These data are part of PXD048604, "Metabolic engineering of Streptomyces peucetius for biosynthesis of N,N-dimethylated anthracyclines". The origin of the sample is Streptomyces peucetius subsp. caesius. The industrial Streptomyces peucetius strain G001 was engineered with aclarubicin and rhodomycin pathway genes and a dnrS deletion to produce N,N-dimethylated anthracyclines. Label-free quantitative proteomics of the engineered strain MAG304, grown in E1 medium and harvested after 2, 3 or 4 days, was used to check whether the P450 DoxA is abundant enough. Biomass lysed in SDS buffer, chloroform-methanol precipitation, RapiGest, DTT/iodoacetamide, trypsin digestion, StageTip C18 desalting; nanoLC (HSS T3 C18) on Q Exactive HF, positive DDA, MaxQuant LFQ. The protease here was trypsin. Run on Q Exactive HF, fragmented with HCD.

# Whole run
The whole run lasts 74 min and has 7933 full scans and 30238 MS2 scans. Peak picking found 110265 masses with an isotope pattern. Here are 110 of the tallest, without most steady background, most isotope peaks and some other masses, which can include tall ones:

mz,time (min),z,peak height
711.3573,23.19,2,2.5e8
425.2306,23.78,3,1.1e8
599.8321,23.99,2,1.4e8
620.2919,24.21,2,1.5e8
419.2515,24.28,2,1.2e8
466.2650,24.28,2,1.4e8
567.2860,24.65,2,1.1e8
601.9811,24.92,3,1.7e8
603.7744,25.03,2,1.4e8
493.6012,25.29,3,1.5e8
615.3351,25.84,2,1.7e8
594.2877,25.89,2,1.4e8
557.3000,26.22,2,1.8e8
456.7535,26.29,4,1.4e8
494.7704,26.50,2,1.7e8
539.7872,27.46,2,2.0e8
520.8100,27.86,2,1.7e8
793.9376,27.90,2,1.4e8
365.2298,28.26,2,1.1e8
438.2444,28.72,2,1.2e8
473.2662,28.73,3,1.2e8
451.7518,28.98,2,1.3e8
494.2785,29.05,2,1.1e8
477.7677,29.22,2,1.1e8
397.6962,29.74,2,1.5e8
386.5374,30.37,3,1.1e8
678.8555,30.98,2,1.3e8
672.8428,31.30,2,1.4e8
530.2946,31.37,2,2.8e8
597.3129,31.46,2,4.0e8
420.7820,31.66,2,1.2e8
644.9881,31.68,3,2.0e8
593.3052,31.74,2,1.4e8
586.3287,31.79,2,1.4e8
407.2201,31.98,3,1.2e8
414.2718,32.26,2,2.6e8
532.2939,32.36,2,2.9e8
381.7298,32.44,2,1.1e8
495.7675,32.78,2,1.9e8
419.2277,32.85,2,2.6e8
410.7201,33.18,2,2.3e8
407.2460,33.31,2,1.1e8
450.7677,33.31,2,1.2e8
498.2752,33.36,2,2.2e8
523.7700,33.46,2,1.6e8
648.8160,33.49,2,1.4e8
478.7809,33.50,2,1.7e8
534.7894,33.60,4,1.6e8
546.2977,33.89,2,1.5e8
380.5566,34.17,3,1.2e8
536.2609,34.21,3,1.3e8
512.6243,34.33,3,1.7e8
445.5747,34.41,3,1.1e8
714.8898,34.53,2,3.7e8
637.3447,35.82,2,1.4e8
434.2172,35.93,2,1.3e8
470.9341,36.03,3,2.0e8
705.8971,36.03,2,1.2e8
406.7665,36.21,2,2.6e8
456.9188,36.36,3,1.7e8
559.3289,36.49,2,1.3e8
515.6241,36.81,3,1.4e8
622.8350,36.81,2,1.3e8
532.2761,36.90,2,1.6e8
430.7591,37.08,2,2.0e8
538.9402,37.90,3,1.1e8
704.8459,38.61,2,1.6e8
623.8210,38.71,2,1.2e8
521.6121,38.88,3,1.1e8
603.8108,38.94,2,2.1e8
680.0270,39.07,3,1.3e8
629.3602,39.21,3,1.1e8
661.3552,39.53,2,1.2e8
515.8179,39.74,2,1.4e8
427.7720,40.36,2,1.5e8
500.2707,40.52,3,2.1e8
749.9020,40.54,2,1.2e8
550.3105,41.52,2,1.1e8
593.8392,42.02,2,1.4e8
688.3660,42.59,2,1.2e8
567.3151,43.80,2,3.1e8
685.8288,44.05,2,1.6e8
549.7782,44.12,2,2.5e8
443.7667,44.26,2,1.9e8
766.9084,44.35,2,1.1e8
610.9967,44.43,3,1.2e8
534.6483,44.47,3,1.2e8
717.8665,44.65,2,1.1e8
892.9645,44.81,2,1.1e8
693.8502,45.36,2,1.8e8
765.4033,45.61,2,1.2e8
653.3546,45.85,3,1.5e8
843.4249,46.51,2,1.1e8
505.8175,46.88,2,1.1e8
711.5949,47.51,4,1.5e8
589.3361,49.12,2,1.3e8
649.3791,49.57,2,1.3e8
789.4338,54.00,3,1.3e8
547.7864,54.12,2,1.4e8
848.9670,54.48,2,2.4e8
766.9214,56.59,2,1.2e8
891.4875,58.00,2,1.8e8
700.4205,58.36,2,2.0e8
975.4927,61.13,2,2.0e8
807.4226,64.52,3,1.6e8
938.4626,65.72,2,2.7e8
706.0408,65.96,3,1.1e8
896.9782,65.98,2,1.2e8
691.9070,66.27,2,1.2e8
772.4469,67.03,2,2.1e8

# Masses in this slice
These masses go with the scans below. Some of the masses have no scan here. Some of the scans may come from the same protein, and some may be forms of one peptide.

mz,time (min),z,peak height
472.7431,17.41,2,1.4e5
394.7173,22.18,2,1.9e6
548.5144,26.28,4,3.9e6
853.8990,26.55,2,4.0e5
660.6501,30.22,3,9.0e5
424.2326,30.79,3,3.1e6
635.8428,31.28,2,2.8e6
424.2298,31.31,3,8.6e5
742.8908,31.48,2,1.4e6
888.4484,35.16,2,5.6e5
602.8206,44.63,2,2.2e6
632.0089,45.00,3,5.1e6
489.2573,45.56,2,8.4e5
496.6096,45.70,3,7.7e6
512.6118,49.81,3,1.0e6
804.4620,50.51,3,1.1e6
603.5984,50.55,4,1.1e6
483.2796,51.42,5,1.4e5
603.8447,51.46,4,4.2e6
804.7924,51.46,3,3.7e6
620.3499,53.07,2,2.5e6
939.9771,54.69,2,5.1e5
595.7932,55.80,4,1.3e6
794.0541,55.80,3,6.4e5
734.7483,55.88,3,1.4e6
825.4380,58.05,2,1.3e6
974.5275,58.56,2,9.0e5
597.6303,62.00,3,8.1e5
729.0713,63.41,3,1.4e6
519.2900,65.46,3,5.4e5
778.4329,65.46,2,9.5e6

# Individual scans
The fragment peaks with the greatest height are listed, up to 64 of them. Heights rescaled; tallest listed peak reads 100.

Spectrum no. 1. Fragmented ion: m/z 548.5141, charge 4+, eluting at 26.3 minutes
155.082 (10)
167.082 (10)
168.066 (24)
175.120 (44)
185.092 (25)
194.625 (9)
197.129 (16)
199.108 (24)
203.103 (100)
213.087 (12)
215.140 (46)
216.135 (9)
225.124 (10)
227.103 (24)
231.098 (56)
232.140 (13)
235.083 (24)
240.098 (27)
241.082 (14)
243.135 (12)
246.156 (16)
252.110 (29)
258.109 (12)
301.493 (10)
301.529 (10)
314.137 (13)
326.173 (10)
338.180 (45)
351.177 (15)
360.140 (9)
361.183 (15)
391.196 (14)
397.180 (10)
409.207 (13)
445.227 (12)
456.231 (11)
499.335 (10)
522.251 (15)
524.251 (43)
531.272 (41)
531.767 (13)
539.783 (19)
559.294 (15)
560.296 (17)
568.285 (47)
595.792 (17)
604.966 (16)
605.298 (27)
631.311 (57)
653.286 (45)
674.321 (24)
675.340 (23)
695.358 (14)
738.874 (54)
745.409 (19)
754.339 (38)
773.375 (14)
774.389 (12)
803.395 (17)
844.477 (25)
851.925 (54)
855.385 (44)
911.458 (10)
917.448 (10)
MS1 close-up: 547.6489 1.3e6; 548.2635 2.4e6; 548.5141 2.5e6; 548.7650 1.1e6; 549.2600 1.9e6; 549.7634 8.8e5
Leading candidate: unknown

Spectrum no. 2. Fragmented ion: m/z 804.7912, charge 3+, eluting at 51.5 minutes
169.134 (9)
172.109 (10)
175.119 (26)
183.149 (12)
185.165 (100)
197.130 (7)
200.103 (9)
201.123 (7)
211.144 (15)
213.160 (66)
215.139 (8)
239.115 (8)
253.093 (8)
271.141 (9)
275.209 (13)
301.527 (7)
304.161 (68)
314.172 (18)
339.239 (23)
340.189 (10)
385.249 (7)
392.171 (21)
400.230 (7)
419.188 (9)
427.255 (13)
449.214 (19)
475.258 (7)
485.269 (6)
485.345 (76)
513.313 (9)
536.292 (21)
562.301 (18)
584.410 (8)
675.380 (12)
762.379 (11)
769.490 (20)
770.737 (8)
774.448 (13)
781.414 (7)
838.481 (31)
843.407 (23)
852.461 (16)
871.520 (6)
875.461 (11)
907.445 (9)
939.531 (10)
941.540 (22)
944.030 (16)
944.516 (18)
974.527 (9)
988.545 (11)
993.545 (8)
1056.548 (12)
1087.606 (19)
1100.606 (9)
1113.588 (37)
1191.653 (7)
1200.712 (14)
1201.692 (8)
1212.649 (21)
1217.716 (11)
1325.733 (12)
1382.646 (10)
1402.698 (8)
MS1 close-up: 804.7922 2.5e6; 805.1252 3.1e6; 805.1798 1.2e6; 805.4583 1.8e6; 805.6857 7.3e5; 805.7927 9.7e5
Leading candidate: IVVDVPVHDIIVGN[Deamidated]GDGQVPLKK (confidence 98%)
Peak assignments:
169.134,int. VP-CO
183.149,int. PL-CO
185.165,a2+
197.130,int. VP
211.144,int. PL
213.160,b2+
253.093,int. HD
275.209,y2+
314.172,int. VVD
339.239,int. PLK
385.249,y7++
427.255,b4+
449.214,int. PVHD
485.345,y4+
562.301,int. PVHDI
584.410,y5+
675.380,int. PVHDII
769.490,y7+
941.540,y9+
944.030,y18++
974.527,b9+
993.545,y19++
1056.548,y10+
1087.606,b10+
1100.606,y21++
1113.588,y11+
1200.712,b11+
1212.649,y12+
1325.733,y13+

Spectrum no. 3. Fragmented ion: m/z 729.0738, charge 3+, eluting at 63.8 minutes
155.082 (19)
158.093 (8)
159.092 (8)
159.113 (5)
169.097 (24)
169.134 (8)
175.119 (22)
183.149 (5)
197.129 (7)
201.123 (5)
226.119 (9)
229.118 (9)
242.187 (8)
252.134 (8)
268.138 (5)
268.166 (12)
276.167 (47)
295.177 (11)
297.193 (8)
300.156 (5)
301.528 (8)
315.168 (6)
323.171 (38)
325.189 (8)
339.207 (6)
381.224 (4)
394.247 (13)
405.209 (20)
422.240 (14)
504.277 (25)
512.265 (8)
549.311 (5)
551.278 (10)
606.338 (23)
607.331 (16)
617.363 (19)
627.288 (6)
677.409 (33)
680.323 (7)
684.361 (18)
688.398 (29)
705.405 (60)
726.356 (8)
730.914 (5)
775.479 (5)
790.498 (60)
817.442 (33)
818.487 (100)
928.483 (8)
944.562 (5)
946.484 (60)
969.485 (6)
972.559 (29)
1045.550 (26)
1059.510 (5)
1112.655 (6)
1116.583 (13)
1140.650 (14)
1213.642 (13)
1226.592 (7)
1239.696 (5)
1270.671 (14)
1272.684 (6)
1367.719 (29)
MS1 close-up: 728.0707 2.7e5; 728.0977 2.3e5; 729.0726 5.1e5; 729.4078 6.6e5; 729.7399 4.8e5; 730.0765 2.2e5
Leading candidate: [Gln->pyro-Glu]-QRIPAGVLPGPAVEEALVETR (confidence 99%)
Peak assignments:
155.082,int. PG
158.093,y1-NH3+
169.097,int. PA
175.119,y1+
201.123,int. VE-CO
226.119,int. PAG
229.118,int. VE
252.134,int. PGP
268.138,b2+
268.166,int. LPG
276.167,y2+
300.156,int. AVE
323.171,int. PGPA
325.189,int. PAGV
381.224,b3+
405.209,y3+
422.240,int. PGPAV
504.277,y4+
549.311,b5+
551.278,int. PGPAVE
606.338,b6+
607.331,y11++
617.363,y5+
677.409,a7+
684.361,y13++
688.398,y6+
705.405,b7+
790.498,a8+
817.442,y7+
818.487,b8+
928.483,y8-H2O+
944.562,a10+
946.484,y8+
972.559,b10+
1045.550,y9+
1112.655,a12+
1116.583,y10+
1140.650,b12+
1213.642,y11+
1270.671,y12+
1367.719,y13+

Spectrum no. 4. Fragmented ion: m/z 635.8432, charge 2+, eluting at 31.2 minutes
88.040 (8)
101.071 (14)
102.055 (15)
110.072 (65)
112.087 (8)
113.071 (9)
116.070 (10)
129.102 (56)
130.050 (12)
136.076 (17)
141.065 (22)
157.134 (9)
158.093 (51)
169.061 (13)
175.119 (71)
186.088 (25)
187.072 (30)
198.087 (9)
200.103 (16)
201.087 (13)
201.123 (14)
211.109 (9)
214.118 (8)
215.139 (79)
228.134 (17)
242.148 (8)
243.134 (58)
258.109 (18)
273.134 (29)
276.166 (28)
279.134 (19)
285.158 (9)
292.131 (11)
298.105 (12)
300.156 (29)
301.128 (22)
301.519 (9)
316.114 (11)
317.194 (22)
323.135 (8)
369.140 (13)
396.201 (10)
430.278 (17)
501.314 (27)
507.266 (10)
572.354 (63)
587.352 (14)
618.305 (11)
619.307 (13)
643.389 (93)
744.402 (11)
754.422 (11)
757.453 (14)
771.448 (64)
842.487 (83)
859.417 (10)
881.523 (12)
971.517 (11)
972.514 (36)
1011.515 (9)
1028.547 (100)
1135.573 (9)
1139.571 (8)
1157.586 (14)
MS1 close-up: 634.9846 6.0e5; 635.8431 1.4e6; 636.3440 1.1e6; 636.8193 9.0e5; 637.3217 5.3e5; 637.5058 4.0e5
Leading candidate: IEGEAQAAAIAAR (confidence 99%)
Peak assignments:
101.071,immonium Q
102.055,immonium E
112.087,immonium R-NH3
158.093,y1-NH3+
169.061,int. EG-H2O
175.119,y1+
187.072,int. EG
200.103,int. AQ
201.087,int. EA
214.118,int. AAA
215.139,a2+
243.134,b2+
258.109,int. GEA
298.105,int. EGE-H2O
300.156,b3+
316.114,int. EGE
317.194,y3+
430.278,y4+
501.314,y5+
572.354,y6+
643.389,y7+
754.422,y8-NH3+
771.448,y8+
842.487,y9+
971.517,y10+
1011.515,y11-NH3+
1028.547,y11+
1139.571,y12-H2O+
1157.586,y12+

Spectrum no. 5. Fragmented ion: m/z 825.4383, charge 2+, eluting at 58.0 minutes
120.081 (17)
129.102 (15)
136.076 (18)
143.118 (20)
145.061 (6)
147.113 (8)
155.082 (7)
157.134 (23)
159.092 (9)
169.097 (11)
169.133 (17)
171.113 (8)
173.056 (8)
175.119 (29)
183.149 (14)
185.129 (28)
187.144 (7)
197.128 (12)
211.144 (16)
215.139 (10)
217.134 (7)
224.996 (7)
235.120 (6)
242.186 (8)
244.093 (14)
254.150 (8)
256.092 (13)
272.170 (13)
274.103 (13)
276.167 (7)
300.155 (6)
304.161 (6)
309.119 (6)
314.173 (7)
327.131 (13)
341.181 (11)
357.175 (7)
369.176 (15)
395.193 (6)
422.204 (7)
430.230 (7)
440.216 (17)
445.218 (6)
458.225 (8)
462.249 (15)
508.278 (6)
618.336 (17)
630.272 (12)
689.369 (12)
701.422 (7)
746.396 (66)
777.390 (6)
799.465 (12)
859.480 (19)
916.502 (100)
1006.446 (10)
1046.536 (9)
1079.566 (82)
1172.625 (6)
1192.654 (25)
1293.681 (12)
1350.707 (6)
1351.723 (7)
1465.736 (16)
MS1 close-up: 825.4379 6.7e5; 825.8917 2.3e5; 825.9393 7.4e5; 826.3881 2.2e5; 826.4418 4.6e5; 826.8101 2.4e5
Leading candidate: IAN[Deamidated]GTLYGLGAGVWTR (confidence 99%)
Peak assignments:
136.076,immonium Y
143.118,int. GL-CO
145.061,int. N[Deamidated]G-CO
157.134,a2+
159.092,immonium W
171.113,int. GL
173.056,int. N[Deamidated]G
175.119,y1+
185.129,b2+
187.144,int. TL-CO
197.128,int. TL-H2O
215.139,int. TL
244.093,int. AN[Deamidated]G
256.092,int. N[Deamidated]GT-H2O
274.103,int. N[Deamidated]GT
276.167,y2+
300.155,b3+
357.175,b4+
430.230,a5+
440.216,b5-H2O+
445.218,y3-NH3+
458.225,b5+
462.249,y3+
618.336,y5+
689.369,y6+
746.396,y7+
859.480,y8+
916.502,y9+
1079.566,y10+
1192.654,y11+
1350.707,y13+
1465.736,y14+

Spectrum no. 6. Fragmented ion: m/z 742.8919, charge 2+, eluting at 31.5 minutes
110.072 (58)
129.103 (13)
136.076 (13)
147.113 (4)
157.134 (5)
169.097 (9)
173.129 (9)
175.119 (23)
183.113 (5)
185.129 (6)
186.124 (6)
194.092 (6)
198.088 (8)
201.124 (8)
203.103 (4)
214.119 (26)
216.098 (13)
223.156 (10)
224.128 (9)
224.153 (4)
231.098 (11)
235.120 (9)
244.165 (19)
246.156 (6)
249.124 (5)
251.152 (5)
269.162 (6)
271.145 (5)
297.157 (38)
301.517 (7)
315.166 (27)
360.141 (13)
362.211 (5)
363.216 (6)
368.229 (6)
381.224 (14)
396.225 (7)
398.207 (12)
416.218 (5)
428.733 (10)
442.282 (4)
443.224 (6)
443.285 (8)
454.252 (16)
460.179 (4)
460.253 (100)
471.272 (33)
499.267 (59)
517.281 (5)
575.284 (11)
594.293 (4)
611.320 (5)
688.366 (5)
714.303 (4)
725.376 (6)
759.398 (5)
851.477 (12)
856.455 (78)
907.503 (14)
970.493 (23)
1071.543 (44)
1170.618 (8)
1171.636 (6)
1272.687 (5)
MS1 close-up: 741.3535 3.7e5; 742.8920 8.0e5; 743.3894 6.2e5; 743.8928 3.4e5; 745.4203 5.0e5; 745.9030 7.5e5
Leading candidate: VNTVTNPALDPTSR (confidence 99%)
From: Molybdopterin oxidoreductase family protein (OGH68_11240, A0ABY6I8A7)
Peak assignments:
157.134,int. AL-CO
169.097,int. PA
173.129,int. TV-CO
175.119,y1+
183.113,int. TV-H2O
185.129,int. AL
186.124,a2+
198.088,int. NT-H2O
201.124,int. TV
214.119,b2+
216.098,int. NT
297.157,b3-H2O+
315.166,b3+
396.225,b4-H2O+
428.733,y8++
443.224,y4-NH3+
460.253,y4+
575.284,y5+
611.320,b6-H2O+
688.366,y6+
759.398,y7+
856.455,y8+
970.493,y9+
1071.543,y10+
1170.618,y11+

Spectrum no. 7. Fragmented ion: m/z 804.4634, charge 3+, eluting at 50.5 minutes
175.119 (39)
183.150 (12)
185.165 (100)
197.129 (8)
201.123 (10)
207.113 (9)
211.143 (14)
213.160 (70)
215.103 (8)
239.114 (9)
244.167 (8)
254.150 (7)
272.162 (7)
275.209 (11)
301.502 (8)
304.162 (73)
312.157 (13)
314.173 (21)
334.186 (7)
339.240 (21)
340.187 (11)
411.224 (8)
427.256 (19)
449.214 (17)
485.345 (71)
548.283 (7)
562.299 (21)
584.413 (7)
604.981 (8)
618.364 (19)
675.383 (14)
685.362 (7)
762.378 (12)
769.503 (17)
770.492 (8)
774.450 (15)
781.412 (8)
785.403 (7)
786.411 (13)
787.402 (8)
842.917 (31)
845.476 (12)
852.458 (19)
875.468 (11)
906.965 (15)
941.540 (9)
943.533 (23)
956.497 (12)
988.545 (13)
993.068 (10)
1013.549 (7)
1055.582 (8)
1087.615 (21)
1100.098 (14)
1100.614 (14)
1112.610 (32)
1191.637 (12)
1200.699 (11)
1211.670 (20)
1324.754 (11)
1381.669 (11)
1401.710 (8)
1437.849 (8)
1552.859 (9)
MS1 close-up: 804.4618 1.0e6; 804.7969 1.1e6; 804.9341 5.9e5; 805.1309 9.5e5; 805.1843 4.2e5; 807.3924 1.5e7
Compared with scan 2, this peptide measures about 0.98 Da lighter. Shared peaks include scan 2's b4+, b10+, b11+, y2+, y4+, y5+, y7+ and y9+. Moved by the same mass, divided by the ion's charge: that scan's y10+ to 1055.582, y11+ to 1112.610, y12+ to 1211.670, y13+ to 1324.754, y18++ to 943.533.
Leading candidate: IVVDVPVHDIIVGNGDGQVPLKK (confidence 99%)
Peak assignments:
183.150,int. PL-CO
185.165,a2+
197.129,int. VP
211.143,int. PL
213.160,b2+
215.103,int. VD
275.209,y2+
312.157,int. DVP
314.173,int. VVD
334.186,int. PVH
339.240,int. PLK
411.224,int. VDVP
427.256,b4+
449.214,int. PVHD
485.345,y4+
548.283,y11-NH3++
562.299,int. PVHDI
584.413,y5+
675.383,int. PVHDII
769.503,y7+
845.476,y16++
941.540,y9+
943.533,y18++
993.068,y19++
1055.582,y10+
1087.615,b10+
1100.098,y21++
1112.610,y11+
1200.699,b11+
1211.670,y12+
1324.754,y13+
1437.849,y14+
1552.859,y15+

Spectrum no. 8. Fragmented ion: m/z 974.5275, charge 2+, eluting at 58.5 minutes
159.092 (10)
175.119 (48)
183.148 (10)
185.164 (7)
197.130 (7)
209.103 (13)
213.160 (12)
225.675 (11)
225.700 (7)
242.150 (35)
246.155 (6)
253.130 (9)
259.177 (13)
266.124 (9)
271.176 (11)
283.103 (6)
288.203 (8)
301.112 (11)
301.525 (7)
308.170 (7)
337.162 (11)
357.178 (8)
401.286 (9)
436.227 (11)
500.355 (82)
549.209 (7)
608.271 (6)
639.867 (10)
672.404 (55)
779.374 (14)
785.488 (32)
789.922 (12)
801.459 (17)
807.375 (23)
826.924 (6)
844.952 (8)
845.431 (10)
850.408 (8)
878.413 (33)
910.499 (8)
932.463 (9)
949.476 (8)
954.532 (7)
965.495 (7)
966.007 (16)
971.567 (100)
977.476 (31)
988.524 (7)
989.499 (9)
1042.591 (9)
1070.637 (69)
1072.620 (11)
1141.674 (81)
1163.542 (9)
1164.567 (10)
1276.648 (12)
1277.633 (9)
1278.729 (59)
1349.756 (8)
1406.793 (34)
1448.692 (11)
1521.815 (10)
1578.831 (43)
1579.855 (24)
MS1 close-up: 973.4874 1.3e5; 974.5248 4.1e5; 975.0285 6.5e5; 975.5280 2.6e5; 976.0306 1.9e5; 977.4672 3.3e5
Leading candidate: GALQGDGAHAVWIGDVLIR (confidence 99%)
Peak assignments:
159.092,immonium W
175.119,y1+
185.164,int. VL-CO
209.103,int. AH
213.160,int. VL
242.150,b3+
266.124,int. GAH
271.176,y2-NH3+
288.203,y2+
301.112,int. QGD
308.170,int. HAV
337.162,int. GAHA
401.286,y3+
500.355,y4+
639.867,y11++
672.404,y6+
779.374,a9+
785.488,y7+
789.922,y15++
807.375,b9+
844.952,y16-H2O++
845.431,y16-NH3++
878.413,b10+
910.499,y17++
954.532,y8-NH3+
966.007,precursor-NH3++
971.567,y8+
977.476,b11+
1070.637,y9+
1141.674,y10+
1276.648,b13+
1278.729,y11+
1349.756,y12+
1406.793,y13+
1448.692,b15+
1521.815,y14+
1578.831,y15+

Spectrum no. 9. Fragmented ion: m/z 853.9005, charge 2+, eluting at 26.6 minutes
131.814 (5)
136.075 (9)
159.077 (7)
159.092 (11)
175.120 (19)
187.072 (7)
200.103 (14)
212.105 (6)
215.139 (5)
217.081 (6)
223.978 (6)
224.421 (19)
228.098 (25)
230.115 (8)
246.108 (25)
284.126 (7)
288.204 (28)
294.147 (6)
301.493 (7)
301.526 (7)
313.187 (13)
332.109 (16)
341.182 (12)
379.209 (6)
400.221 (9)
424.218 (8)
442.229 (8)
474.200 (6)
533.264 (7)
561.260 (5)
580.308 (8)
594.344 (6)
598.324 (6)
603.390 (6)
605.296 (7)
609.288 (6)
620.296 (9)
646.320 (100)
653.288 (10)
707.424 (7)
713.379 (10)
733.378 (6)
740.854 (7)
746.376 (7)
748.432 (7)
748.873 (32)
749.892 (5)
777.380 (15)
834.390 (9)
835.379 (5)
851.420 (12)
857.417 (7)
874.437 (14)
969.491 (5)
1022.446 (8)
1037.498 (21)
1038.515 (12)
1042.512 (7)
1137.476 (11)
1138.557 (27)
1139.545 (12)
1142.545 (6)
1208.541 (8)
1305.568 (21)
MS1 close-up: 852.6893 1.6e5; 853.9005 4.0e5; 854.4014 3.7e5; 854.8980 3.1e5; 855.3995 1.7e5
Leading candidate: no reliable match

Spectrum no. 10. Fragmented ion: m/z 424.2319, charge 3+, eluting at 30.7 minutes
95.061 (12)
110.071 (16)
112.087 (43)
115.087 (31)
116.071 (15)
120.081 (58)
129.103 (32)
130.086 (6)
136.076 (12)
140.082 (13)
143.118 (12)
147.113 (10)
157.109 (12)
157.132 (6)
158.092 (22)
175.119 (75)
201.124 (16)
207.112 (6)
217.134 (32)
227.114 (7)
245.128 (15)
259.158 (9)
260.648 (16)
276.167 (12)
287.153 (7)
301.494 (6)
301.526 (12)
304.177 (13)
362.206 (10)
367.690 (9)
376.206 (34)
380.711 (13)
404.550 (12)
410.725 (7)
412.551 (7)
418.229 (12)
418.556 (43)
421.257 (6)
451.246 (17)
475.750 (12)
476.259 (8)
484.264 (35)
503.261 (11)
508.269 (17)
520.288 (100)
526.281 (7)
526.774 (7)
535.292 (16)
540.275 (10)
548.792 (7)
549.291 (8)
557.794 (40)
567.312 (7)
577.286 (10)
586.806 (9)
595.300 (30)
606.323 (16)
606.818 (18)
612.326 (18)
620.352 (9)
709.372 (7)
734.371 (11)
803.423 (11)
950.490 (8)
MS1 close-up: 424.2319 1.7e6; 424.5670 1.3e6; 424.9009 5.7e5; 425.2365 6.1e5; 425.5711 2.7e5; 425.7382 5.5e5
Leading candidate: RFFGSRPFTR (confidence 99%)
Peak assignments:
112.087,immonium R-NH3
120.081,immonium F
157.109,y1-H2O+
158.092,y1-NH3+
175.119,y1+
217.134,int. PF-CO
245.128,int. PF
260.648,y4++
276.167,y2+
287.153,b2-NH3+
304.177,b2+
367.690,b6-NH3++
376.206,b6++
410.725,y7++
418.229,precursor-H2O+++
418.556,precursor-NH3+++
451.246,b3+
475.750,y8-NH3++
484.264,y8++
503.261,y4-NH3+
508.269,b4+
520.288,y4+
540.275,b9-NH3++
548.792,b9++
549.291,b9++ M+1
557.794,y9++
577.286,b5-H2O+
595.300,b5+
734.371,b6-NH3+
803.423,y7-NH3+
950.490,y8-NH3+

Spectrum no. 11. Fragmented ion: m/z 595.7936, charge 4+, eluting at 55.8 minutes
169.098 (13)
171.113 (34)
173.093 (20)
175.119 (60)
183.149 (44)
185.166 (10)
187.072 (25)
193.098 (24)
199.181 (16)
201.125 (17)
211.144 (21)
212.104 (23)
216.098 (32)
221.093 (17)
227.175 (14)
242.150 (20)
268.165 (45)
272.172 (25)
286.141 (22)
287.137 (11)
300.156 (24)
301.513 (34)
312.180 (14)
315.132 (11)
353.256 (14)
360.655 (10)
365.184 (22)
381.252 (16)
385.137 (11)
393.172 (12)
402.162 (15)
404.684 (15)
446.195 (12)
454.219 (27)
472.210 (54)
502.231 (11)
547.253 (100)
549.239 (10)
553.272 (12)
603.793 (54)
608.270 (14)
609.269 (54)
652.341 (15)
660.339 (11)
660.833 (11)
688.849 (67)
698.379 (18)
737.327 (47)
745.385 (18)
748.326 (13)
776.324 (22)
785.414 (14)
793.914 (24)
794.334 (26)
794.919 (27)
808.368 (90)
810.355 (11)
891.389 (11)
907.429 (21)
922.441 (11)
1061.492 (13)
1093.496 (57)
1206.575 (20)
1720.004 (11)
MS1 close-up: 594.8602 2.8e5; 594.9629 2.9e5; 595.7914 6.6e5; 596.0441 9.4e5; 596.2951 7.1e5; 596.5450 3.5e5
Leading candidate: ATGYSQADPLGLLGEVAQHC[Carbamidomethyl]HR (confidence 99%)
Peak assignments:
171.113,int. LG
173.093,b2+
175.119,y1+
183.149,int. PL-CO
187.072,int. AD
193.098,int. GY-CO
199.181,int. LL-CO
211.144,int. PL
212.104,b3-H2O+
216.098,int. SQ
221.093,int. GY
227.175,int. LL
268.165,int. PLG
286.141,int. GEV
287.137,int. SQA
300.156,int. LGE
312.180,y2+
315.132,int. QAD
360.655,y5-NH3++
365.184,a4+
381.252,int. PLGL
393.172,b4+
402.162,int. SQAD
404.684,y6++
454.219,y7++
472.210,y3+
547.253,y9++
603.793,y10++
608.270,b6+
609.269,y4+
660.339,y11++
688.849,y12++
737.327,y5+
745.385,y13++
776.324,b8-H2O+
785.414,y14-NH3++
793.914,y14++
794.334,b8+
808.368,y6+
891.389,b9+
907.429,y7+
1061.492,b11+
1093.496,y9+
1206.575,y10+

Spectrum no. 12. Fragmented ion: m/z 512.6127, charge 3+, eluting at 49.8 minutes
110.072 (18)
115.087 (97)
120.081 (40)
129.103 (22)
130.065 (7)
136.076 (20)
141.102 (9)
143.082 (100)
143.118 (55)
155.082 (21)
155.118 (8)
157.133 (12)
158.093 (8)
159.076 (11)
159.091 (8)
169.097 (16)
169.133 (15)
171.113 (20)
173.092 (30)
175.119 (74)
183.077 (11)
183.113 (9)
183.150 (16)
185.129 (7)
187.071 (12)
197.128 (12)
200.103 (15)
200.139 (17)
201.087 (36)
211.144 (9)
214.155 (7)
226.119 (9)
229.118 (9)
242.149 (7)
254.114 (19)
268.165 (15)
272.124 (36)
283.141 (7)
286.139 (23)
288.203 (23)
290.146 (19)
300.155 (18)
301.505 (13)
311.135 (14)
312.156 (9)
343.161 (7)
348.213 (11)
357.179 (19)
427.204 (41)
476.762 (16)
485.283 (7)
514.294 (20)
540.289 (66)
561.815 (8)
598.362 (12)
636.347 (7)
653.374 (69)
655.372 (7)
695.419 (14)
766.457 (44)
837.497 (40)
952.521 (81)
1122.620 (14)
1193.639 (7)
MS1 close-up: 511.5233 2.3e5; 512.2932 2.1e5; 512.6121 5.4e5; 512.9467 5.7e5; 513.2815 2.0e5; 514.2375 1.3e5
Leading candidate: AAEAAGIDALLLHDR (confidence 99%)
Peak assignments:
110.072,immonium H
115.087,a2+
143.082,b2+
143.118,int. GI-CO
157.133,int. AL-CO
158.093,y1-NH3+
159.076,int. DA-CO
171.113,int. GI
173.092,int. AE-CO
175.119,y1+
183.077,int. AE-H2O
185.129,int. AL
187.071,int. DA
200.103,int. AAG
201.087,int. AE
229.118,int. ID
242.149,int. AGI
254.114,b3-H2O+
272.124,b3+
286.139,int. GID
290.146,y2+
300.155,int. IDA
343.161,b4+
357.179,int. AGID
427.204,y3+
476.762,y8++
540.289,y4+
561.815,y10++
636.347,y5-NH3+
653.374,y5+
766.457,y6+
837.497,y7+
952.521,y8+
1122.620,y10+

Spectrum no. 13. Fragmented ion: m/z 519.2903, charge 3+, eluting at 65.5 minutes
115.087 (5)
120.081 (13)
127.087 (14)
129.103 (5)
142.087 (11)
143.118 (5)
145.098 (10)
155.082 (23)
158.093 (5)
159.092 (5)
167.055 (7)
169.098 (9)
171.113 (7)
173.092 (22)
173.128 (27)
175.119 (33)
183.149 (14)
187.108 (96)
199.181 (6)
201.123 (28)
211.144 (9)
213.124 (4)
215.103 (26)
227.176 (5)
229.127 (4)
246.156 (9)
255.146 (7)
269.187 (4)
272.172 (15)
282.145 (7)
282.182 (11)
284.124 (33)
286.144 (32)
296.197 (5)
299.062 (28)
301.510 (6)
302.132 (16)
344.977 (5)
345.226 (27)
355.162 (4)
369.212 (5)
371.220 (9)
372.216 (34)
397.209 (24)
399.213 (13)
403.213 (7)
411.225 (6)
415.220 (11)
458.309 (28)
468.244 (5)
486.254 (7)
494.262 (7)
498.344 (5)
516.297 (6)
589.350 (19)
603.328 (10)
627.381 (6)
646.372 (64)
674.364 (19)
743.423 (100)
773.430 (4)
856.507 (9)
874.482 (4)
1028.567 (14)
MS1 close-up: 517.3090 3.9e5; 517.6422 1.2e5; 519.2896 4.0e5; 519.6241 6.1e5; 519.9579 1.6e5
Leading candidate: TAVPIAETVASLMPR (confidence 99%)
Peak assignments:
145.098,a2+
155.082,b2-H2O+
158.093,y1-NH3+
173.092,b2+
175.119,y1+
255.146,y2-NH3+
272.172,y2+
369.212,b4+
403.213,y3+
516.297,y4+
603.328,y5+
674.364,y6+
773.430,y7+
874.482,y8+

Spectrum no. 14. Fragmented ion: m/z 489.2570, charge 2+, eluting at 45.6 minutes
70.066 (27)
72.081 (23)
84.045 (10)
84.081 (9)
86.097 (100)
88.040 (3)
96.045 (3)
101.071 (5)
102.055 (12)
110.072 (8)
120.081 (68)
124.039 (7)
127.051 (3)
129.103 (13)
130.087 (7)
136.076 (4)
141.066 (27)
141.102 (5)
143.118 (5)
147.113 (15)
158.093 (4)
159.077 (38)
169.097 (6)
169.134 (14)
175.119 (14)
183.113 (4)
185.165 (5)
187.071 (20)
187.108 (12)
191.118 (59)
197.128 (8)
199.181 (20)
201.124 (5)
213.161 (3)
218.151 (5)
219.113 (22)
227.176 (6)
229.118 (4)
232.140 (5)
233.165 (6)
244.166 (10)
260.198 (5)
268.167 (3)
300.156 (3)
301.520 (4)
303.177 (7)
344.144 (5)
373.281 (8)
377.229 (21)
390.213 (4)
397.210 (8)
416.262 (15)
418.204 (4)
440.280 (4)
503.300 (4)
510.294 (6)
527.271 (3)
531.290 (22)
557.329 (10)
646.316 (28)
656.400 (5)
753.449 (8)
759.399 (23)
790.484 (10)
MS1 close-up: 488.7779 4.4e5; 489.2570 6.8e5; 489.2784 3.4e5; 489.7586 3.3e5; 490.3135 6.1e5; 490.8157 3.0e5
Leading candidate: AFLDDLAGR (confidence 99%)
Peak assignments:
86.097,immonium L/I
88.040,immonium D
120.081,immonium F
158.093,y1-NH3+
175.119,y1+
191.118,a2+
201.124,int. LD-CO
219.113,b2+
229.118,int. LD
232.140,y2+
300.156,int. DLA
303.177,y3+
344.144,int. LDD
416.262,y4+
531.290,y5+
646.316,y6+
759.399,y7+

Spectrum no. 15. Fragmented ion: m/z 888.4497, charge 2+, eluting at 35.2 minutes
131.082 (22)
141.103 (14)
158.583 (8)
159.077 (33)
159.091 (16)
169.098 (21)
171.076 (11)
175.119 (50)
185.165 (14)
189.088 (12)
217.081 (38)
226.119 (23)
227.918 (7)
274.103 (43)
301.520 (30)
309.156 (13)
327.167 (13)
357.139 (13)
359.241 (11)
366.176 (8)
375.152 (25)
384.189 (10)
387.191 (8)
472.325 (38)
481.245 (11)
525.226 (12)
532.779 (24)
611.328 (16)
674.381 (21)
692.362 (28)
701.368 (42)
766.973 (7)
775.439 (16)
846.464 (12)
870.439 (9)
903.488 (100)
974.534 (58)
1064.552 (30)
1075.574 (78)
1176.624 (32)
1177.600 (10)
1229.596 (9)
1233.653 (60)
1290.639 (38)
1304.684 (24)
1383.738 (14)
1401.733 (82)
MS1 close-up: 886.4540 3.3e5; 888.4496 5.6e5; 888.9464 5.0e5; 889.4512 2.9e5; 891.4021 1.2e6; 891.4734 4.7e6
Leading candidate: SADTPAGTTAGATSDALIR (confidence 90%)
Peak assignments:
131.082,a2+
141.103,int. PA-CO
159.077,b2+
169.098,int. PA
171.076,int. TS-H2O
175.119,y1+
189.088,int. TS
217.081,int. DT
226.119,int. PAG
274.103,b3+
327.167,int. TPAG
357.139,b4-H2O+
375.152,b4+
472.325,y4+
525.226,b6-H2O+
674.381,y6+
692.362,y15-H2O++
701.368,y15++
775.439,y7+
846.464,y8+
903.488,y9+
974.534,y10+
1075.574,y11+
1176.624,y12+
1233.653,y13+
1304.684,y14+
1383.738,y15-H2O+
1401.733,y15+

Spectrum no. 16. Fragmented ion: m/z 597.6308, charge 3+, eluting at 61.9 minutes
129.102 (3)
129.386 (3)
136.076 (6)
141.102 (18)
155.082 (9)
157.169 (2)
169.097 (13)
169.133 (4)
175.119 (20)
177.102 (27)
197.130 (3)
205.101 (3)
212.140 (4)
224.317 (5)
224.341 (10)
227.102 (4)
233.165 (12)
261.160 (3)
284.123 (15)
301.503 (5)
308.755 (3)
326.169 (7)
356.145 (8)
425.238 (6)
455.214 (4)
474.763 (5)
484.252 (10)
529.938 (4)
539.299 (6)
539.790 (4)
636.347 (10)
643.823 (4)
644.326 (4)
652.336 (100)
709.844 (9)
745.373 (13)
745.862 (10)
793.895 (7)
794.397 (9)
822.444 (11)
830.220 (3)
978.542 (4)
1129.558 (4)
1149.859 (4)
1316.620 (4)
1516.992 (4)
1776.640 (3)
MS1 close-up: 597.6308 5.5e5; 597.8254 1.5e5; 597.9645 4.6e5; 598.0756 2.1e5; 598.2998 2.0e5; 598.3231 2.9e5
Leading candidate: GFPADPEEVFEELRR (confidence 99%)
From: Molybdopterin oxidoreductase family protein (OGH68_11240, A0ABY6I8A7)
Peak assignments:
141.102,int. PA-CO
169.097,int. PA
175.119,y1+
177.102,a2+
205.101,b2+
227.102,int. PE
284.123,int. PAD
356.145,int. PEE
425.238,y6++
455.214,int. PEEV
474.763,y7++
539.299,y8++
643.823,y10-NH3++
644.326,y10-NH3++ M+1
652.336,y10++
709.844,y11++
745.373,y12++
793.895,y13++
794.397,y13++ M+1

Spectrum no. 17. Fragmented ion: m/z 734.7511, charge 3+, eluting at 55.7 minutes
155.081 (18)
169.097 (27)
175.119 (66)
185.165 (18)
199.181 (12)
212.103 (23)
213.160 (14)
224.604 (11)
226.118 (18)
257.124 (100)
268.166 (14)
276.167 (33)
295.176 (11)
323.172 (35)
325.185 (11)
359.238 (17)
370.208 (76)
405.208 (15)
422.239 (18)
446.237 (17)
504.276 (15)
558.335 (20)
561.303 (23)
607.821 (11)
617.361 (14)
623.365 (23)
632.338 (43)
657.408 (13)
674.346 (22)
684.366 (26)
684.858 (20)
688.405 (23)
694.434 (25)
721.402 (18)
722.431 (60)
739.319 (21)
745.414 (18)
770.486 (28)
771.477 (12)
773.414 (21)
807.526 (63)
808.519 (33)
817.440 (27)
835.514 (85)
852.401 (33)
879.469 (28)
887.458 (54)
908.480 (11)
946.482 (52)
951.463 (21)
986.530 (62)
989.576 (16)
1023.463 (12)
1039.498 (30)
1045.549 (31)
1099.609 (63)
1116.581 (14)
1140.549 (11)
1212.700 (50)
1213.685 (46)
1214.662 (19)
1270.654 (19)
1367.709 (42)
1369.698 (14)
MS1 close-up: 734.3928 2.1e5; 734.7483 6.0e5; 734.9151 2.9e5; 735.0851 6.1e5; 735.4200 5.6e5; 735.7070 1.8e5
Against scan 3, the neutral mass is about 17.03 Da heavier. Recurring here: scan 3's y6+, y7+, y8+, y9+, y10+, y12+, y13+ and y13++. Shifted by that mass: that scan's b6+ to 623.365, b7+ to 722.431, b8+ to 835.514, b10+ to 989.576.
Leading candidate: QRIPAGVLPGPAVEEALVETR (confidence 99%)
Peak assignments:
175.119,y1+
226.118,int. PAG
268.166,int. LPG
276.167,y2+
323.172,int. PGPA
325.185,int. PAGV
405.208,y3+
422.239,int. PGPAV
504.276,y4+
617.361,y5+
623.365,b6+
684.366,y13++
688.405,y6+
694.434,a7+
722.431,b7+
817.440,y7+
835.514,b8+
946.482,y8+
989.576,b10+
1045.549,y9+
1116.581,y10+
1270.654,y12+
1367.709,y13+

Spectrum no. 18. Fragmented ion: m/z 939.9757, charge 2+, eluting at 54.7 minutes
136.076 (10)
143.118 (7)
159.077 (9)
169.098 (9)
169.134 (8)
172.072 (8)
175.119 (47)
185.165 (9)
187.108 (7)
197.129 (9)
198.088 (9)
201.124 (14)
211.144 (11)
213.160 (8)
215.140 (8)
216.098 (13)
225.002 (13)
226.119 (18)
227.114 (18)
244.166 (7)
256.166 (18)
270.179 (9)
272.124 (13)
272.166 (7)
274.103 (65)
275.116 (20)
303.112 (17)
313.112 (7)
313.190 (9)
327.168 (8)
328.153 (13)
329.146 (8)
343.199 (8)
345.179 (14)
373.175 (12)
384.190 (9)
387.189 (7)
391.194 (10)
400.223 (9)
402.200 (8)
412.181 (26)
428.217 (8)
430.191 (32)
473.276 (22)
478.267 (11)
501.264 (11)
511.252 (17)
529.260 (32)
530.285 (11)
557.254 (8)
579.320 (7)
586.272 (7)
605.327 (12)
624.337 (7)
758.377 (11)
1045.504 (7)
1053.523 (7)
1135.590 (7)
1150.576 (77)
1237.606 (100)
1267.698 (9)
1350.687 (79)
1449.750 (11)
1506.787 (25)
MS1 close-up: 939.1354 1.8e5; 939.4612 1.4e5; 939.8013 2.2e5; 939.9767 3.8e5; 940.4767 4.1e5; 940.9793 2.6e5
Leading candidate: TGDVGVISPDGYLTLTDR (confidence 99%)
Peak assignments:
136.076,immonium Y
159.077,b2+
175.119,y1+
185.165,int. VI-CO
197.129,int. LT-H2O
201.124,int. IS
213.160,int. VI
215.140,int. LT
256.166,int. VGV
270.179,int. GVI
272.124,int. GDV
274.103,b3+
329.146,int. GDVG
345.179,a4+
373.175,b4+
391.194,y3+
402.200,a5+
412.181,b5-H2O+
430.191,b5+
501.264,a6+
511.252,b6-H2O+
529.260,b6+
605.327,y5+
624.337,b7-H2O+
1053.523,y9+
1150.576,y10+
1237.606,y11+
1350.687,y12+
1449.750,y13+
1506.787,y14+

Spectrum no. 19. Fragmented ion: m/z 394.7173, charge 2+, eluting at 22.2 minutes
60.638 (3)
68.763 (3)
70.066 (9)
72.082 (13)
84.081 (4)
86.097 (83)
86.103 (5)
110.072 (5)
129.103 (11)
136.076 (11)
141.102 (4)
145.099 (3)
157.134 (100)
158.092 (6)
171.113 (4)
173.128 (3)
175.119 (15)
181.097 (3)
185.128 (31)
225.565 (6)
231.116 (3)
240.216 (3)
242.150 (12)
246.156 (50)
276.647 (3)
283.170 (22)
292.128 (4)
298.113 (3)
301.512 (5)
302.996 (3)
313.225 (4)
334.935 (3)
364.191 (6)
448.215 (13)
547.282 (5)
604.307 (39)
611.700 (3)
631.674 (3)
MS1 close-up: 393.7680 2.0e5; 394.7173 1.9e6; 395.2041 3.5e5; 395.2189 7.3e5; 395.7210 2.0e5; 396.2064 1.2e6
Leading candidate: ALGVSDAR (confidence 99%)
Peak assignments:
72.082,immonium V
86.097,immonium L/I
157.134,a2+
158.092,y1-NH3+
171.113,int. LG
175.119,y1+
185.128,b2+
242.150,b3+
246.156,y2+
448.215,y4+
547.282,y5+
604.307,y6+

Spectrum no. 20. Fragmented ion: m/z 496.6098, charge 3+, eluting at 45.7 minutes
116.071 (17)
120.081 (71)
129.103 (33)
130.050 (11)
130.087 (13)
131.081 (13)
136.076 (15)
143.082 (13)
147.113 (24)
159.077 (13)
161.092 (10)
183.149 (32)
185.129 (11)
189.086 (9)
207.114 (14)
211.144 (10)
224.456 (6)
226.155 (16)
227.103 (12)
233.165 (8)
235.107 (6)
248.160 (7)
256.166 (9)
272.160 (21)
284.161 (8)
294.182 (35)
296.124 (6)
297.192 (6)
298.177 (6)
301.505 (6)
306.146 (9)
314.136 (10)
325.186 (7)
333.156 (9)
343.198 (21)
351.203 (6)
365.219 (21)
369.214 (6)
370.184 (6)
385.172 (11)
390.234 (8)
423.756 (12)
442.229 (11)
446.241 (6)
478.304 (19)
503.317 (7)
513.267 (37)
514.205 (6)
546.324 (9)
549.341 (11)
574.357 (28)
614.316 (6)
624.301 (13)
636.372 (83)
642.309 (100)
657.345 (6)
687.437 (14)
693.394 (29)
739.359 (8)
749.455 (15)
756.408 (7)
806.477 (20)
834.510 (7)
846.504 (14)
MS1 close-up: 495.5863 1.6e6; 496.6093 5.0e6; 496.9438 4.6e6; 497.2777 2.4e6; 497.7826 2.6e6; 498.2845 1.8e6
Leading candidate: unassigned
Part of the spectrum fits: TGFIALGSVK [z=2] - y1+ 147.113, b2+ 159.077, b3+ 306.146, y4+ 390.234, y5+ 503.317, y6+ 574.357, y7+ 687.437, y8+ 834.510

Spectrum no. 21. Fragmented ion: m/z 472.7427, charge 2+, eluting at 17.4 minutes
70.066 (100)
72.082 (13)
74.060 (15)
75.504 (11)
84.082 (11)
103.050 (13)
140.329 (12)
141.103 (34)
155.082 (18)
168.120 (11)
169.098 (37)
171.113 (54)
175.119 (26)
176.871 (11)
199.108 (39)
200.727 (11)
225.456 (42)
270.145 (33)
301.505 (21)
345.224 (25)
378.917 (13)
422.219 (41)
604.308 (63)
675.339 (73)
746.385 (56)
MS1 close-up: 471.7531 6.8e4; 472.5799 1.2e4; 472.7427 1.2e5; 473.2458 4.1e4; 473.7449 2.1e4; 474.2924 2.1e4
Leading candidate: TPAAGSDAVR (confidence 99%)
Peak assignments:
70.066,immonium P
72.082,immonium V
74.060,a1+
141.103,int. PA-CO
169.098,int. PA
171.113,a2+
175.119,y1+
199.108,b2+
270.145,b3+
345.224,y3+
422.219,y9++
604.308,y6+
675.339,y7+
746.385,y8+

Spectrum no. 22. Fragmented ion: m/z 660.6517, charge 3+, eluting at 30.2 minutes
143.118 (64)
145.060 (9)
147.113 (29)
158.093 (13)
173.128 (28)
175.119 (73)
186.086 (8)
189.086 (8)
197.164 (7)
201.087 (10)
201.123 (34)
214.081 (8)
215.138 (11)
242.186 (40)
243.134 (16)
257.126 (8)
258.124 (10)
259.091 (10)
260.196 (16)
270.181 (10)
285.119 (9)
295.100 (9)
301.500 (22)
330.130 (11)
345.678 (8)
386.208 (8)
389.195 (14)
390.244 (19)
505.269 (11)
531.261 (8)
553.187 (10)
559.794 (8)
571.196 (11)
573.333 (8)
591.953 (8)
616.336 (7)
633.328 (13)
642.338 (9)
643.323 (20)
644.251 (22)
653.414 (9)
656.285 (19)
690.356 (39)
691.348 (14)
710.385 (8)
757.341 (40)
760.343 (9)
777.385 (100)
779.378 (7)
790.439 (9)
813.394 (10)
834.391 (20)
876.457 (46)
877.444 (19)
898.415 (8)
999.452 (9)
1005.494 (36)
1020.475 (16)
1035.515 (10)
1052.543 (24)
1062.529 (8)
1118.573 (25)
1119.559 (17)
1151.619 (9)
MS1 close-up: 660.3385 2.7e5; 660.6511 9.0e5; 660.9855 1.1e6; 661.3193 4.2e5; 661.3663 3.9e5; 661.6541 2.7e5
Leading candidate: unidentified

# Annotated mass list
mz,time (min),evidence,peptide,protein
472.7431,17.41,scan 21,TPAAGSDAVR,-
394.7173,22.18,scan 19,ALGVSDAR,-
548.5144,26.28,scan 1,unassigned,-
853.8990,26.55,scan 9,unassigned,-
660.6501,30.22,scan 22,unassigned,-
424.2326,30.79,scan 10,RFFGSRPFTR,-
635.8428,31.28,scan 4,IEGEAQAAAIAAR,-
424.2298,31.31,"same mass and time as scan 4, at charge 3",IEGEAQAAAIAAR,-
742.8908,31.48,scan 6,VNTVTNPALDPTSR,Molybdopterin oxidoreductase family protein (A0ABY6I8A7)
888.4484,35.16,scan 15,SADTPAGTTAGATSDALIR,-
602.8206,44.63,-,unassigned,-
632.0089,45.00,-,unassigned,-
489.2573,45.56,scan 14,AFLDDLAGR,-
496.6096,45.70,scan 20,unassigned,-
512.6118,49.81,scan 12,AAEAAGIDALLLHDR,-
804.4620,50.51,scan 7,IVVDVPVHDIIVGNGDGQVPLKK,-
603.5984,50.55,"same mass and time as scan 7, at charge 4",IVVDVPVHDIIVGNGDGQVPLKK,-
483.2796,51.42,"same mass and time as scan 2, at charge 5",IVVDVPVHDIIVGN[Deamidated]GDGQVPLKK,-
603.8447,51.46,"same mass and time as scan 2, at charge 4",IVVDVPVHDIIVGN[Deamidated]GDGQVPLKK,-
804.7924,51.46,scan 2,IVVDVPVHDIIVGN[Deamidated]GDGQVPLKK,-
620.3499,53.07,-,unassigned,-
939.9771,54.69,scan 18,TGDVGVISPDGYLTLTDR,-
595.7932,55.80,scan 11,ATGYSQADPLGLLGEVAQHC[Carbamidomethyl]HR,-
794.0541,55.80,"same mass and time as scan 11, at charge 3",ATGYSQADPLGLLGEVAQHC[Carbamidomethyl]HR,-
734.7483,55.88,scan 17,QRIPAGVLPGPAVEEALVETR,-
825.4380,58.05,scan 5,IAN[Deamidated]GTLYGLGAGVWTR,-
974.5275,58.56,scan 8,GALQGDGAHAVWIGDVLIR,-
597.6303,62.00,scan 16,GFPADPEEVFEELRR,Molybdopterin oxidoreductase family protein (A0ABY6I8A7)
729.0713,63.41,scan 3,[Gln->pyro-Glu]-QRIPAGVLPGPAVEEALVETR,-
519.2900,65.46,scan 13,TAVPIAETVASLMPR,-
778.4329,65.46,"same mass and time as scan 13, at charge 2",TAVPIAETVASLMPR,-

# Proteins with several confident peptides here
- Scans 6 and 16: 2 peptides of Molybdopterin oxidoreductase family protein (OGH68_11240, A0ABY6I8A7). These scans cover residues 499-513 and 675-688 of its 708 residues.